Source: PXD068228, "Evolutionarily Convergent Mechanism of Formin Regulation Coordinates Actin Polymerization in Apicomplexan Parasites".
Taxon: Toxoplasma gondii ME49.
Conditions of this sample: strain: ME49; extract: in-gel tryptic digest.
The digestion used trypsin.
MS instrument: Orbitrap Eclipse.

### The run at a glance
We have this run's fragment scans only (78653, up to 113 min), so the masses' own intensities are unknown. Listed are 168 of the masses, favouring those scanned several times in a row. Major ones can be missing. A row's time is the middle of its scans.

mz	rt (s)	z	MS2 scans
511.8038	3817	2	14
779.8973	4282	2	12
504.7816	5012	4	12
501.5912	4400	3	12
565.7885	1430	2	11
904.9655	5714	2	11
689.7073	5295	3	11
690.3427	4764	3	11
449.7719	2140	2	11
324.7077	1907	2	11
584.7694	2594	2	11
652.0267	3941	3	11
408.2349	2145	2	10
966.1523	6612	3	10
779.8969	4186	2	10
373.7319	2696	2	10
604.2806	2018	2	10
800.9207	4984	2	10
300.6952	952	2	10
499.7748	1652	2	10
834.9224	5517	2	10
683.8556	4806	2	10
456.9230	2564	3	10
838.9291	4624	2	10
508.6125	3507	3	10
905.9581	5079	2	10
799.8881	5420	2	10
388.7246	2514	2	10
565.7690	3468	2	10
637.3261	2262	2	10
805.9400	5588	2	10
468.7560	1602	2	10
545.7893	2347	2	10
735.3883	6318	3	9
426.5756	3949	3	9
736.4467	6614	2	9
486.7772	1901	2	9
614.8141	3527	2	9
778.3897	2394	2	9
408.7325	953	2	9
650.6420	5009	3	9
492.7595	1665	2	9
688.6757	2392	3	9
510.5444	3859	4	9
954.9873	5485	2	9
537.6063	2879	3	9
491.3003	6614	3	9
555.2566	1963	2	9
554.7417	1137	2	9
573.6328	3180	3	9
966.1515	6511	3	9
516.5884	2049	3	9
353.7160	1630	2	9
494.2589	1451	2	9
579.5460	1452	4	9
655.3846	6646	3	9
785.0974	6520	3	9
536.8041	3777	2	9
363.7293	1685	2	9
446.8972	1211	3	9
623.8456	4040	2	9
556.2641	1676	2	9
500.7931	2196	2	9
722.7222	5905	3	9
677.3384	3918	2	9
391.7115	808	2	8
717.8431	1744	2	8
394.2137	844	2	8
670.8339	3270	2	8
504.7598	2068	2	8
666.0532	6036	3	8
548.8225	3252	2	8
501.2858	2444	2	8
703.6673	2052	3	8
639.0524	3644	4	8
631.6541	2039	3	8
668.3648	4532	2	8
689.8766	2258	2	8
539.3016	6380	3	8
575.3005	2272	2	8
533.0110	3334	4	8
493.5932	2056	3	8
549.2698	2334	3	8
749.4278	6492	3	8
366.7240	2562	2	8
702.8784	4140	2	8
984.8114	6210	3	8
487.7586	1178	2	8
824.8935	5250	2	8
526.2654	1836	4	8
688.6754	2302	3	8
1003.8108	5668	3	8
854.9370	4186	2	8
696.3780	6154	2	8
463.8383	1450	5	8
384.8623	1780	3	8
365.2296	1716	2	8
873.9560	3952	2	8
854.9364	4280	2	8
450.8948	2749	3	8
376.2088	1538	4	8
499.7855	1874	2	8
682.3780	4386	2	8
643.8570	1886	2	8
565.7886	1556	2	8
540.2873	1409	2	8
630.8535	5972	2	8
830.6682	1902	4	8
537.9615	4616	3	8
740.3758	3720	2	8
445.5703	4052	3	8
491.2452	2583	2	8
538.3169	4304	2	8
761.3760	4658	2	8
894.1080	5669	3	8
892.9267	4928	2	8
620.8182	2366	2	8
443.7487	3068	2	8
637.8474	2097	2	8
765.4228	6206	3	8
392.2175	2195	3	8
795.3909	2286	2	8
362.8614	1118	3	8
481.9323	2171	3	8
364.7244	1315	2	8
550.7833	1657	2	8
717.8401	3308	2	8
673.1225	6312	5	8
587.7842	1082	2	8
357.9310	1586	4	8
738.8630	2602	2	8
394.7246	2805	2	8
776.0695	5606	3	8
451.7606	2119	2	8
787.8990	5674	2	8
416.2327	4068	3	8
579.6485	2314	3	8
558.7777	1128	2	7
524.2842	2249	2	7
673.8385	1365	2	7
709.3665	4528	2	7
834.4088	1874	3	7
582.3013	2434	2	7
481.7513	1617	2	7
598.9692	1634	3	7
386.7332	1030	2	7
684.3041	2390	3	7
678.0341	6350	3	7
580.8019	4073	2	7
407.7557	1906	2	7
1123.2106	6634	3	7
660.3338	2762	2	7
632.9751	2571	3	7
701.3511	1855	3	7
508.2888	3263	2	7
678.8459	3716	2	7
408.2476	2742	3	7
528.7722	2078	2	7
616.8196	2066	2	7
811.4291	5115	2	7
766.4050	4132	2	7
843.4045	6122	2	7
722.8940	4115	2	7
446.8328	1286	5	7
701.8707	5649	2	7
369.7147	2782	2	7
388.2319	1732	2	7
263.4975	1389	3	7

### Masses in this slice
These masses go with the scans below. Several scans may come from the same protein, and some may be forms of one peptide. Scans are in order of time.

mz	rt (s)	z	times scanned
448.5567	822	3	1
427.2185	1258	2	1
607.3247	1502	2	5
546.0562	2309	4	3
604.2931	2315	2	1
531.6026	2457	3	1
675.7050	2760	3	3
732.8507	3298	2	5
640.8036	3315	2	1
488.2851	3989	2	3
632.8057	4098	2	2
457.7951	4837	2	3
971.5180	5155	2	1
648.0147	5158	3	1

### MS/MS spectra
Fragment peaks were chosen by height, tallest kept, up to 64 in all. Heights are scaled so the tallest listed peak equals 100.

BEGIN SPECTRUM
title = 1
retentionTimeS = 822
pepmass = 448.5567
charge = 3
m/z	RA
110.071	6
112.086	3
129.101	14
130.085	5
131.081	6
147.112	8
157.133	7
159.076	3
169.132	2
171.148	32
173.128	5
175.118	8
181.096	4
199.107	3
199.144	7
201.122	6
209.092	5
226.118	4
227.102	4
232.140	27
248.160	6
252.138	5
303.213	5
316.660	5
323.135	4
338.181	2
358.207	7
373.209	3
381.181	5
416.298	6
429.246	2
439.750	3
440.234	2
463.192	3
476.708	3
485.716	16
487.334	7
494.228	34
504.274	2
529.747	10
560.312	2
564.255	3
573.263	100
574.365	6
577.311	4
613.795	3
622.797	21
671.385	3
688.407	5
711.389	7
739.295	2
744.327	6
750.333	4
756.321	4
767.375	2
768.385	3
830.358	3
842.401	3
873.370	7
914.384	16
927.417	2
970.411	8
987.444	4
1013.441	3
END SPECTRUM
First choice: VVSAPEEERDGR
Confidence in the match: high
Source protein: Eukaryotic translation initiation factor, putative (TGME49_257350, A0A125YZL1)
Fragment ions:
  175.118 y1 +R
  232.140 y2 +G
  252.138 y4²⁺ +RD
  316.660 y5²⁺ +E
  381.181 y6²⁺ +E
  987.444 y8 +PE
  494.228 y8²⁺
  529.747 y9²⁺ +A
  573.263 y10²⁺ +S
  622.797 y11²⁺ +V
  199.144 b2 +VV
  744.327 y6-NH3
  873.370 y7-NH3
  970.411 y8-NH3
  485.716 y8-NH3²⁺
  564.255 y10-H2O²⁺
  613.795 y11-H2O²⁺
  171.148 a2
  131.081 internal-SA-CO
  159.076 internal-SA
  199.107 internal-PE-CO
  209.092 internal-PE-H2O
  227.102 internal-PE
  112.086 imm R-NH3

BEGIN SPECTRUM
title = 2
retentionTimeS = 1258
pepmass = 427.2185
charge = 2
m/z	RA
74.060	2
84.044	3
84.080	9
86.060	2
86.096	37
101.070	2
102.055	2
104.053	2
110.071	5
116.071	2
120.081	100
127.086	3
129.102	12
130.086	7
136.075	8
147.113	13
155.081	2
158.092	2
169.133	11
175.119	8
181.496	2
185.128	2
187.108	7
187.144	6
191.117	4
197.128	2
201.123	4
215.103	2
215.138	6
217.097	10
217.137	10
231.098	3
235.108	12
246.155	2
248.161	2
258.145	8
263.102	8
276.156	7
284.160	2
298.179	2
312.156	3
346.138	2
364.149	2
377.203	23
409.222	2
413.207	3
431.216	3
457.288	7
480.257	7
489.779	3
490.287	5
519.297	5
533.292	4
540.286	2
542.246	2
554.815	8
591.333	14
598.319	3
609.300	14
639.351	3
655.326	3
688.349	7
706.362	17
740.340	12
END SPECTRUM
First choice: FDTITEK
Confidence in the match: high
Source protein: Eukaryotic translation initiation factor, putative (TGME49_257350, A0A125YZL1)
Fragment ions:
  147.113 y1 +K
  276.156 y2 +E
  377.203 y3 +T
  490.287 y4 +I
  591.333 y5 +T
  706.362 y6 +D
  263.102 b2 +FD
  364.149 b3 +T
  129.102 y1-H2O
  130.086 y1-NH3
  258.145 y2-H2O
  688.349 y6-H2O
  346.138 b3-H2O
  235.108 a2
  187.144 internal-TI-CO
  197.128 internal-TI-H2O
  215.138 internal-TI
  231.098 internal-TE
  431.216 internal-DTIT
  74.060 imm T
  84.044 imm E-H2O
  84.080 imm K-NH3
  86.096 imm L/I
  102.055 imm E
  120.081 imm F

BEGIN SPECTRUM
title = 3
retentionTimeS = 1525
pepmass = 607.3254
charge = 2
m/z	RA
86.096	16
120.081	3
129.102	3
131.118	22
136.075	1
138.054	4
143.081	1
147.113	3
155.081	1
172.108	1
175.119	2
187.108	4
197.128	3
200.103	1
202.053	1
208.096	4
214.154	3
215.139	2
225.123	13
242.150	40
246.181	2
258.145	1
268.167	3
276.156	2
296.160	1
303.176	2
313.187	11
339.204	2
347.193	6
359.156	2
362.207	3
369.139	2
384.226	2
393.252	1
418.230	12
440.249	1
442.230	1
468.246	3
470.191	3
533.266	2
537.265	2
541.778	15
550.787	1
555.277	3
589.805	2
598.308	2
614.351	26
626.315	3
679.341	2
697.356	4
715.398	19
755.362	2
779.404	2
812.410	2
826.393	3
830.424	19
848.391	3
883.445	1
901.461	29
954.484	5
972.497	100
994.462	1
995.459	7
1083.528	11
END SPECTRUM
First choice: LQAADTPVAAEK
Confidence in the match: high
Source protein: Eukaryotic translation initiation factor, putative (TGME49_257350, A0A125YZL1)
Fragment ions:
  147.113 y1 +K
  276.156 y2 +E
  347.193 y3 +A
  418.230 y4 +A
  614.351 y6 +PV
  715.398 y7 +T
  830.424 y8 +D
  901.461 y9 +A
  972.497 y10 +A
  550.787 y11²⁺ +Q
  242.150 b2 +LQ
  313.187 b3 +A
  384.226 b4 +A
  697.356 b7 +DTP
  129.102 y1-H2O
  258.145 y2-H2O
  812.410 y8-H2O
  883.445 y9-H2O
  442.230 y9-H2O²⁺
  954.484 y10-H2O
  1083.528 y11-NH3
  541.778 y11-H2O²⁺
  225.123 b2-NH3
  296.160 b3-NH3
  679.341 b7-H2O
  214.154 a2
  143.081 internal-AA
  172.108 internal-QA-CO
  197.128 internal-PV
  200.103 internal-QA
  268.167 internal-PVA
  339.204 internal-PVAA
  359.156 internal-AADT
  468.246 internal-PVAAE
  86.096 imm L/I

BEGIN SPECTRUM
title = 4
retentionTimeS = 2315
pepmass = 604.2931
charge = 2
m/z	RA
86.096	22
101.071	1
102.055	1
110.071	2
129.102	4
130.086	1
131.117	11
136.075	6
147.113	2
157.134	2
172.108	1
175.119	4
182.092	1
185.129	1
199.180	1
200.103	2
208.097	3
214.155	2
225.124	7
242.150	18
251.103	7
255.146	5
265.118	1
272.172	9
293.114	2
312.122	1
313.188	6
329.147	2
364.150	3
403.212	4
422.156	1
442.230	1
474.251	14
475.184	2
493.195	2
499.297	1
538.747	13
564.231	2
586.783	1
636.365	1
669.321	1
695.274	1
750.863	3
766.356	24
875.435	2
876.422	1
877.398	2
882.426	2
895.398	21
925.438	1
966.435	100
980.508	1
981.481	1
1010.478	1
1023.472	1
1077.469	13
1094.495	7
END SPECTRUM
First choice: IQAEYEAMPR
Confidence in the match: high
Source protein: Eukaryotic translation initiation factor, putative (TGME49_257350, A0A125YZL1)
Fragment ions:
  175.119 y1 +R
  272.172 y2 +P
  403.212 y3 +M
  474.251 y4 +A
  766.356 y6 +YE
  895.398 y7 +E
  966.435 y8 +A
  1094.495 y9 +Q
  242.150 b2 +IQ
  313.188 b3 +A
  442.230 b4 +E
  255.146 y2-NH3
  1077.469 y9-NH3
  538.747 y9-H2O²⁺
  225.124 b2-NH3
  214.155 a2
  172.108 internal-QA-CO
  200.103 internal-QA
  265.118 internal-EY-CO
  293.114 internal-EY
  329.147 internal-QAE
  364.150 internal-AEY
  422.156 internal-EYE
  493.195 internal-AEYE
  86.096 imm L/I
  101.071 imm Q
  102.055 imm E
  136.075 imm Y

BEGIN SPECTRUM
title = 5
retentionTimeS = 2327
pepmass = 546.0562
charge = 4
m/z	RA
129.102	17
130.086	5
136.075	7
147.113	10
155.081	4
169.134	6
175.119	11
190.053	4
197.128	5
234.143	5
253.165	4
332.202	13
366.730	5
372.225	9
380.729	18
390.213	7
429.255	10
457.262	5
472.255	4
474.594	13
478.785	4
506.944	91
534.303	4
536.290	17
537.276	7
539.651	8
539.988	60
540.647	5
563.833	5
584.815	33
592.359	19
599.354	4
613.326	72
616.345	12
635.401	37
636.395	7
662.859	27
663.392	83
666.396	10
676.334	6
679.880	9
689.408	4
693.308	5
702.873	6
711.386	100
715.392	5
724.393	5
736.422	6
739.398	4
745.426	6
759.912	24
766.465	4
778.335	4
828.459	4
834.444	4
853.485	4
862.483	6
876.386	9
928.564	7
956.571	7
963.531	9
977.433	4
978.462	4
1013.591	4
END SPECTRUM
First choice: LRPPAGAPPVGPGASSGANPVRR
Confidence in the match: fairly high
Source protein: Eukaryotic translation initiation factor, putative (TGME49_257350, A0A125YZL1)
Fragment ions:
  175.119 y1 +R
  472.255 y9²⁺
  536.290 y11²⁺ +GA
  584.815 y12²⁺ +P
  390.213 y12³⁺
  613.326 y13²⁺ +G
  662.859 y14²⁺ +V
  711.386 y15²⁺ +P
  474.594 y15³⁺
  759.912 y16²⁺ +P
  506.944 y16³⁺
  592.359 b6
  663.392 b7 +A
  332.202 b7²⁺
  380.729 b8²⁺ +P
  429.255 b9²⁺ +P
  956.571 b10 +V
  478.785 b10²⁺
  1013.591 b11 +G
  702.873 y15-NH3²⁺
  253.165 b2-NH3
  635.401 a7
  155.081 internal-GP
  169.134 internal-PV-CO
  197.128 internal-PV

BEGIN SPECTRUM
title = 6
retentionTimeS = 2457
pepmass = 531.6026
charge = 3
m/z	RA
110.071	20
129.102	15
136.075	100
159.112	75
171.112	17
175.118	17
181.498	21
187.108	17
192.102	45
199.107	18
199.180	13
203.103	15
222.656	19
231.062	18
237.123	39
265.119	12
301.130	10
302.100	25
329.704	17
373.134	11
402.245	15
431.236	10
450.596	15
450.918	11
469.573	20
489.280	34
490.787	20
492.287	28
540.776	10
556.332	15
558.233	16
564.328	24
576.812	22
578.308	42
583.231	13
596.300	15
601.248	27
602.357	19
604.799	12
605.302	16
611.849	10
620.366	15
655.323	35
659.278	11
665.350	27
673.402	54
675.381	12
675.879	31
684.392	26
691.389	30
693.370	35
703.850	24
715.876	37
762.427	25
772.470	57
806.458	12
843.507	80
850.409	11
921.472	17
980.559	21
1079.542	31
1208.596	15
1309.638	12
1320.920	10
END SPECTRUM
First choice: SVPTEGTDIENFRK
Confidence in the match: high
Source protein: Eukaryotic translation initiation factor, putative (TGME49_257350, A0A125YZL1)
Fragment ions:
  564.328 y4
  693.370 y5 +E
  806.458 y6 +I
  921.472 y7 +D
  1079.542 y9 +GT
  1208.596 y10 +E
  604.799 y10²⁺
  1309.638 y11 +T
  655.323 y11²⁺
  703.850 y12²⁺ +P
  469.573 y12³⁺
  187.108 b2 +SV
  129.102 y1-H2O
  159.112 a2
  601.248 internal-PTEGTD
  605.302 y10²⁺ M+1
Further peaks fit a co-eluting peptide: YTGEYHAVAISGAVR, charge 3, m/z 531.94; its peaks: y1 175.118, b2 265.119, y4 402.245, y5 489.280, y7 673.402, y8 772.470, y9 843.507, y10 980.559

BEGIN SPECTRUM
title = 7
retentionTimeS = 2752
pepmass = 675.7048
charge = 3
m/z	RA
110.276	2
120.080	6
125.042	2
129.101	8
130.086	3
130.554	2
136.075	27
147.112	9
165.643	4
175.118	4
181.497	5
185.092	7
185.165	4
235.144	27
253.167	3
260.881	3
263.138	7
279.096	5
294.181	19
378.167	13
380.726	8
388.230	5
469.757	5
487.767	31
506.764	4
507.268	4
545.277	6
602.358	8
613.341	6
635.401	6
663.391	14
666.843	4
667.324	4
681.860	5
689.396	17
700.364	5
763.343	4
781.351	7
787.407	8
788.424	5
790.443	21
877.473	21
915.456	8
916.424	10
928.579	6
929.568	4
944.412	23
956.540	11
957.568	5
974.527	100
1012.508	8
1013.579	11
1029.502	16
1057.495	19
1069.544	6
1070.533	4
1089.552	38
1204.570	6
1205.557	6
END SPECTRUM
Relative to scan 5, the neutral mass is about 156.10 Da lighter. Recurring here: scan 5's b7, b8²⁺, b11 and y1. Moved by the same mass, divided by the ion's charge: scan 5's y12²⁺ to 506.764 (y11²⁺ here), y16²⁺ to 681.860 (y15²⁺ here).
First choice: LRPPAGAPPVGPGASSGANPVR
Confidence in the match: fairly high
Source protein: Eukaryotic translation initiation factor, putative (TGME49_257350, A0A125YZL1)
Fragment ions:
  175.118 y1 +R
  613.341 y6
  700.364 y7 +S
  787.407 y8 +S
  915.456 y10 +GA
  1012.508 y11 +P
  506.764 y11²⁺
  1069.544 y12 +G
  681.860 y15²⁺ +PPV
  663.391 b7
  380.726 b8²⁺ +P
  1013.579 b11 +PVG
  253.167 b2-NH3
  635.401 a7
  507.268 y11²⁺ M+1

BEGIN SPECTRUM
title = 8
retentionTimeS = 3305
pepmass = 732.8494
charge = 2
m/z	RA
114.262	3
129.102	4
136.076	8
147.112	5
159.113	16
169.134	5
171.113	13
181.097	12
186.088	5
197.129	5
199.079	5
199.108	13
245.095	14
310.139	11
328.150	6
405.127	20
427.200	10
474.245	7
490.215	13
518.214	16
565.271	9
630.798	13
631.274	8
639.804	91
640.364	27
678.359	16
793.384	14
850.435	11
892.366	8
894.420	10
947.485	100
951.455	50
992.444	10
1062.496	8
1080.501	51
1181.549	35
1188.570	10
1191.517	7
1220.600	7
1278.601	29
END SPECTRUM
Relative to scan 6, this peptide measures about 128.10 Da lighter. Moved by the same mass: scan 6's y5 to 565.271 (y4 here), y6 to 678.359 (y5 here), y7 to 793.384 (y6 here), y9 to 951.455 (y8 here), y10 to 1080.501 (y9 here).
First choice: SVPTEGTDIENFR
Confidence in the match: high
Source protein: Eukaryotic translation initiation factor, putative (TGME49_257350, A0A125YZL1)
Fragment ions:
  565.271 y4
  678.359 y5 +I
  793.384 y6 +D
  951.455 y8 +GT
  1080.501 y9 +E
  1181.549 y10 +T
  1278.601 y11 +P
  639.804 y11²⁺
  1062.496 y9-H2O
  630.798 y11-H2O²⁺
  159.113 a2
  169.134 internal-VP-CO
  171.113 internal-PT-CO
  181.097 internal-PT-H2O
  197.129 internal-VP
  199.108 internal-PT
  310.139 internal-PTE-H2O
  328.150 internal-PTE

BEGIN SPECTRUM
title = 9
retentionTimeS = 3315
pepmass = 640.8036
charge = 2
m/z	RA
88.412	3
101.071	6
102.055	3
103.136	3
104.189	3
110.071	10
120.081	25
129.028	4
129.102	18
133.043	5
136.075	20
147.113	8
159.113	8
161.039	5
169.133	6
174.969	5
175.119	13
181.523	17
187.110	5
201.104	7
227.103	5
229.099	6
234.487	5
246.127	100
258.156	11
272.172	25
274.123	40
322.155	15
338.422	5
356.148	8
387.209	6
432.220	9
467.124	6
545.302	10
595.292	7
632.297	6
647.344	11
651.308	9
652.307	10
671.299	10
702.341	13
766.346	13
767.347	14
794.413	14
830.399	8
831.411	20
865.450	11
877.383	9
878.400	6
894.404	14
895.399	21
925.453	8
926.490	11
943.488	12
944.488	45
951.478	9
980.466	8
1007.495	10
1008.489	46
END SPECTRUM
First choice: C[Carbamidomethyl]IIQDTLDM[Oxidation]R
Confidence in the match: high
Source protein: Eukaryotic translation initiation factor, putative (TGME49_257350, A0A125YZL1)
Fragment ions:
  175.119 y1 +R
  322.155 y2 +M[Oxidation]
  651.308 y5 +TLD
  766.346 y6 +D
  894.404 y7 +Q
  1007.495 y8 +I
  274.123 b2 +C[Carbamidomethyl]I
  387.209 b3 +I
  258.156 y2-CH4SO
  702.341 y6-CH4SO
  830.399 y7-CH4SO
  877.383 y7-NH3
  943.488 y8-CH4SO
  133.043 a1
  246.127 a2
  632.297 prec-NH3²⁺
  101.071 imm Q

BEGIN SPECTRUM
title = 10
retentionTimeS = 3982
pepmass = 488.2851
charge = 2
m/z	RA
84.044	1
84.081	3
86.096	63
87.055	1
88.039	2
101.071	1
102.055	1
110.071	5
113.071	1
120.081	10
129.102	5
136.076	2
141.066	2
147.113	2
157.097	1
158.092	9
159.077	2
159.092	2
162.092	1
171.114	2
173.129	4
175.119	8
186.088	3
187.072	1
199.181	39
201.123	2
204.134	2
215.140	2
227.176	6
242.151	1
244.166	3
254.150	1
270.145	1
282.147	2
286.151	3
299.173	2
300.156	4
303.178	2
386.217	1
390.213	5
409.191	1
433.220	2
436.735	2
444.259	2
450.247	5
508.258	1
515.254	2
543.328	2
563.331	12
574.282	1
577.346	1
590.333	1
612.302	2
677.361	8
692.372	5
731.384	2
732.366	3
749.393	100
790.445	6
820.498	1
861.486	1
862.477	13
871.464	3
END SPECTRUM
First choice: LIGELFQR
Confidence in the match: high
Source protein: Eukaryotic translation initiation factor, putative (TGME49_257350, A0A125YZL1)
Fragment ions:
  175.119 y1 +R
  303.178 y2 +Q
  450.247 y3 +F
  563.331 y4 +L
  692.372 y5 +E
  749.393 y6 +G
  862.477 y7 +I
  227.176 b2 +LI
  158.092 y1-NH3
  286.151 y2-NH3
  433.220 y3-NH3
  731.384 y6-H2O
  732.366 y6-NH3
  199.181 a2
  159.077 internal-GE-CO
  171.114 internal-IG
  187.072 internal-GE
  282.147 internal-IGE-H2O
  300.156 internal-IGE
  84.044 imm E-H2O
  86.096 imm L/I
  101.071 imm Q
  102.055 imm E
  120.081 imm F

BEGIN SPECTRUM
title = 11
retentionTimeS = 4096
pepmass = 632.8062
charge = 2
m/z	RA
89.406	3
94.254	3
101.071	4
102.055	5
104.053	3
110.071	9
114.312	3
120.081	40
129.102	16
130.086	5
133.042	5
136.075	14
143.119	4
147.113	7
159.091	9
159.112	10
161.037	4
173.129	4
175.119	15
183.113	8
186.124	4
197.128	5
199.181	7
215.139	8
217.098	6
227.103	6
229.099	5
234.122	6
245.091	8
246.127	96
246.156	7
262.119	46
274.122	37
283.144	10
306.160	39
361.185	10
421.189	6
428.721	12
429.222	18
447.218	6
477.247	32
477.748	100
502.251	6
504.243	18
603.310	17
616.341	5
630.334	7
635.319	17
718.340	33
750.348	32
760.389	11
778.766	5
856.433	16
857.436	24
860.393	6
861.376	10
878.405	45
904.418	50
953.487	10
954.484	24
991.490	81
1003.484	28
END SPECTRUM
Relative to scan 9, this peptide measures about 15.99 Da lighter. Shared peaks include scan 9's b2 and y1. Moved by the same mass: that scan's y2 to 306.160, y5 to 635.319, y6 to 750.348, y7 to 878.405, y8 to 991.490.
First choice: C[Carbamidomethyl]IIQDTLDMR
Confidence in the match: high
Source protein: Eukaryotic translation initiation factor, putative (TGME49_257350, A0A125YZL1)
Fragment ions:
  175.119 y1 +R
  306.160 y2 +M
  421.189 y3 +D
  635.319 y5 +TL
  750.348 y6 +D
  878.405 y7 +Q
  991.490 y8 +I
  274.122 b2 +C[Carbamidomethyl]I
  860.393 y7-H2O
  861.376 y7-NH3
  133.042 a1
  246.127 a2
  101.071 imm Q
  104.053 imm M

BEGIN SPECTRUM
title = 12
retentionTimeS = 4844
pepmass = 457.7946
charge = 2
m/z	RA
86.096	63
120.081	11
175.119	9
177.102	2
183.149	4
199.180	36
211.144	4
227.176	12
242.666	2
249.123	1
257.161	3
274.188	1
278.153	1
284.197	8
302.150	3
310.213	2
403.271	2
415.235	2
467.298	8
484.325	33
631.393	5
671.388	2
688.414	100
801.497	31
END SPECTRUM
First choice: ILGFPIVR
Confidence in the match: high
Source protein: Eukaryotic translation initiation factor, putative (TGME49_257350, A0A125YZL1)
Fragment ions:
  175.119 y1 +R
  274.188 y2 +V
  484.325 y4 +PI
  242.666 y4²⁺
  631.393 y5 +F
  688.414 y6 +G
  801.497 y7 +L
  227.176 b2 +IL
  284.197 b3 +G
  257.161 y2-NH3
  467.298 y4-NH3
  671.388 y6-NH3
  199.180 a2
  183.149 internal-PI-CO
  211.144 internal-PI
  302.150 internal-GFP
  310.213 internal-PIV
  415.235 internal-LGFP
  86.096 imm L/I
  120.081 imm F

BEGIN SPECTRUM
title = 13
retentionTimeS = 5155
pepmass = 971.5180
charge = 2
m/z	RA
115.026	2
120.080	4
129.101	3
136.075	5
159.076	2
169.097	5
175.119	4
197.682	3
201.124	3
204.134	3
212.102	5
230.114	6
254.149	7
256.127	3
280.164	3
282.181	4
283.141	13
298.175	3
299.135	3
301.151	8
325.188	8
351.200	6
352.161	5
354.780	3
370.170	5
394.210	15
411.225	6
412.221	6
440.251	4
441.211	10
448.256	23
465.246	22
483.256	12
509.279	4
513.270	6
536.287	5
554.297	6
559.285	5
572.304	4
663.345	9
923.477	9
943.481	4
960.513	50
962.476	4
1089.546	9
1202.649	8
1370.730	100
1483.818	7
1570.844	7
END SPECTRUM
First choice: AASAASLPALEPSLSQPFGK
Confidence in the match: high
Source protein: Eukaryotic translation initiation factor, putative (TGME49_257350, A0A125YZL1)
Fragment ions:
  204.134 y2 +GK
  351.200 y3 +F
  448.256 y4 +P
  663.345 y6 +SQ
  960.513 y9 +PSL
  1089.546 y10 +E
  1202.649 y11 +L
  1370.730 y13 +PA
  1483.818 y14 +L
  1570.844 y15 +S
  230.114 b3 +AAS
  301.151 b4 +A
  572.304 b7 +ASL
  129.101 y1-H2O
  559.285 y5-NH3
  943.481 y9-NH3
  212.102 b3-H2O
  283.141 b4-H2O
  441.211 b6-H2O
  554.297 b7-H2O
  159.076 internal-AS
  169.097 internal-PA
  201.124 internal-SL
  280.164 internal-SLP-H2O
  282.181 internal-LPA
  298.175 internal-SLP
  411.225 internal-PALE
  513.270 internal-PSLSQ
  120.080 imm F

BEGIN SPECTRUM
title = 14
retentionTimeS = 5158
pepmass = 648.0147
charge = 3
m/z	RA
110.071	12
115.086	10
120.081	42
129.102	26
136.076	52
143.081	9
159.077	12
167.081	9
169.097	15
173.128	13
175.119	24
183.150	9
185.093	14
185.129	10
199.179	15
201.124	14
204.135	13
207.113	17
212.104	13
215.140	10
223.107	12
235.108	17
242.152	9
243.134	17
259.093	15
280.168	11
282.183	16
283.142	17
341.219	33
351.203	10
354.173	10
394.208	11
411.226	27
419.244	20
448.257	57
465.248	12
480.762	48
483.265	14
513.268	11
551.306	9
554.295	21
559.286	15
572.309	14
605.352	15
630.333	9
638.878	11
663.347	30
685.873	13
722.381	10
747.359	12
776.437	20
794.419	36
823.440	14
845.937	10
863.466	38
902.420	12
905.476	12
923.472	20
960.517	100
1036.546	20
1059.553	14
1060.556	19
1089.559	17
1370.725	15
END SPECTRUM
The same neutral mass as scan 13, at another charge and at about the same time. Shared peaks include scan 13's b7, y2, y3, y4, y6, y9, y10 and y13.
First choice: AASAASLPALEPSLSQPFGK
Confidence in the match: high
Source protein: Eukaryotic translation initiation factor, putative (TGME49_257350, A0A125YZL1)
Fragment ions:
  204.135 y2 +GK
  351.203 y3 +F
  448.257 y4 +P
  663.347 y6 +SQ
  776.437 y7 +L
  863.466 y8 +S
  960.517 y9 +P
  480.762 y9²⁺
  1089.559 y10 +E
  1370.725 y13 +PAL
  685.873 y13²⁺
  143.081 b2 +AA
  572.309 b7
  129.102 y1-H2O
  559.286 y5-NH3
  212.104 b3-H2O
  283.142 b4-H2O
  554.295 b7-H2O
  722.381 b9-H2O
  115.086 a2
  159.077 internal-AS
  167.081 internal-PS-H2O
  169.097 internal-PA
  173.128 internal-SL-CO
  185.093 internal-PS
  185.129 internal-AL
  201.124 internal-SL
  215.140 internal-LE-CO
  243.134 internal-LE
  282.183 internal-LPA
  411.226 internal-PALE
  513.268 internal-PSLSQ
  120.081 imm F

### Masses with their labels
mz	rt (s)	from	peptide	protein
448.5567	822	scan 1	VVSAPEEERDGR	Eukaryotic translation initiation factor, putative (A0A125YZL1)
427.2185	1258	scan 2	FDTITEK	Eukaryotic translation initiation factor, putative (A0A125YZL1)
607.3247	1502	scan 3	LQAADTPVAAEK	Eukaryotic translation initiation factor, putative (A0A125YZL1)
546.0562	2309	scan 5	LRPPAGAPPVGPGASSGANPVRR	Eukaryotic translation initiation factor, putative (A0A125YZL1)
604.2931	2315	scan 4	IQAEYEAMPR	Eukaryotic translation initiation factor, putative (A0A125YZL1)
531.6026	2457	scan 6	SVPTEGTDIENFRK	Eukaryotic translation initiation factor, putative (A0A125YZL1)
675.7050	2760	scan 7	LRPPAGAPPVGPGASSGANPVR	Eukaryotic translation initiation factor, putative (A0A125YZL1)
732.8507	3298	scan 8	SVPTEGTDIENFR	Eukaryotic translation initiation factor, putative (A0A125YZL1)
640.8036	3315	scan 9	C[Carbamidomethyl]IIQDTLDM[Oxidation]R	Eukaryotic translation initiation factor, putative (A0A125YZL1)
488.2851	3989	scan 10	LIGELFQR	Eukaryotic translation initiation factor, putative (A0A125YZL1)
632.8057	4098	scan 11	C[Carbamidomethyl]IIQDTLDMR	Eukaryotic translation initiation factor, putative (A0A125YZL1)
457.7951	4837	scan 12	ILGFPIVR	Eukaryotic translation initiation factor, putative (A0A125YZL1)
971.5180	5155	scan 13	AASAASLPALEPSLSQPFGK	Eukaryotic translation initiation factor, putative (A0A125YZL1)
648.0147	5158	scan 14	AASAASLPALEPSLSQPFGK	Eukaryotic translation initiation factor, putative (A0A125YZL1)

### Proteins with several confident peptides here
- Scans 1, 2, 3, 4, 5, 6, 7, 8, 9, 10, 11, 12, 13 and 14: 12 peptides of Eukaryotic translation initiation factor, putative (TGME49_257350, A0A125YZL1). These scans cover residues 277-300, 384-403, 514-520, 566-579, 590-599, 637-644, 646-653, 717-726 and 798-820 of its 820 residues.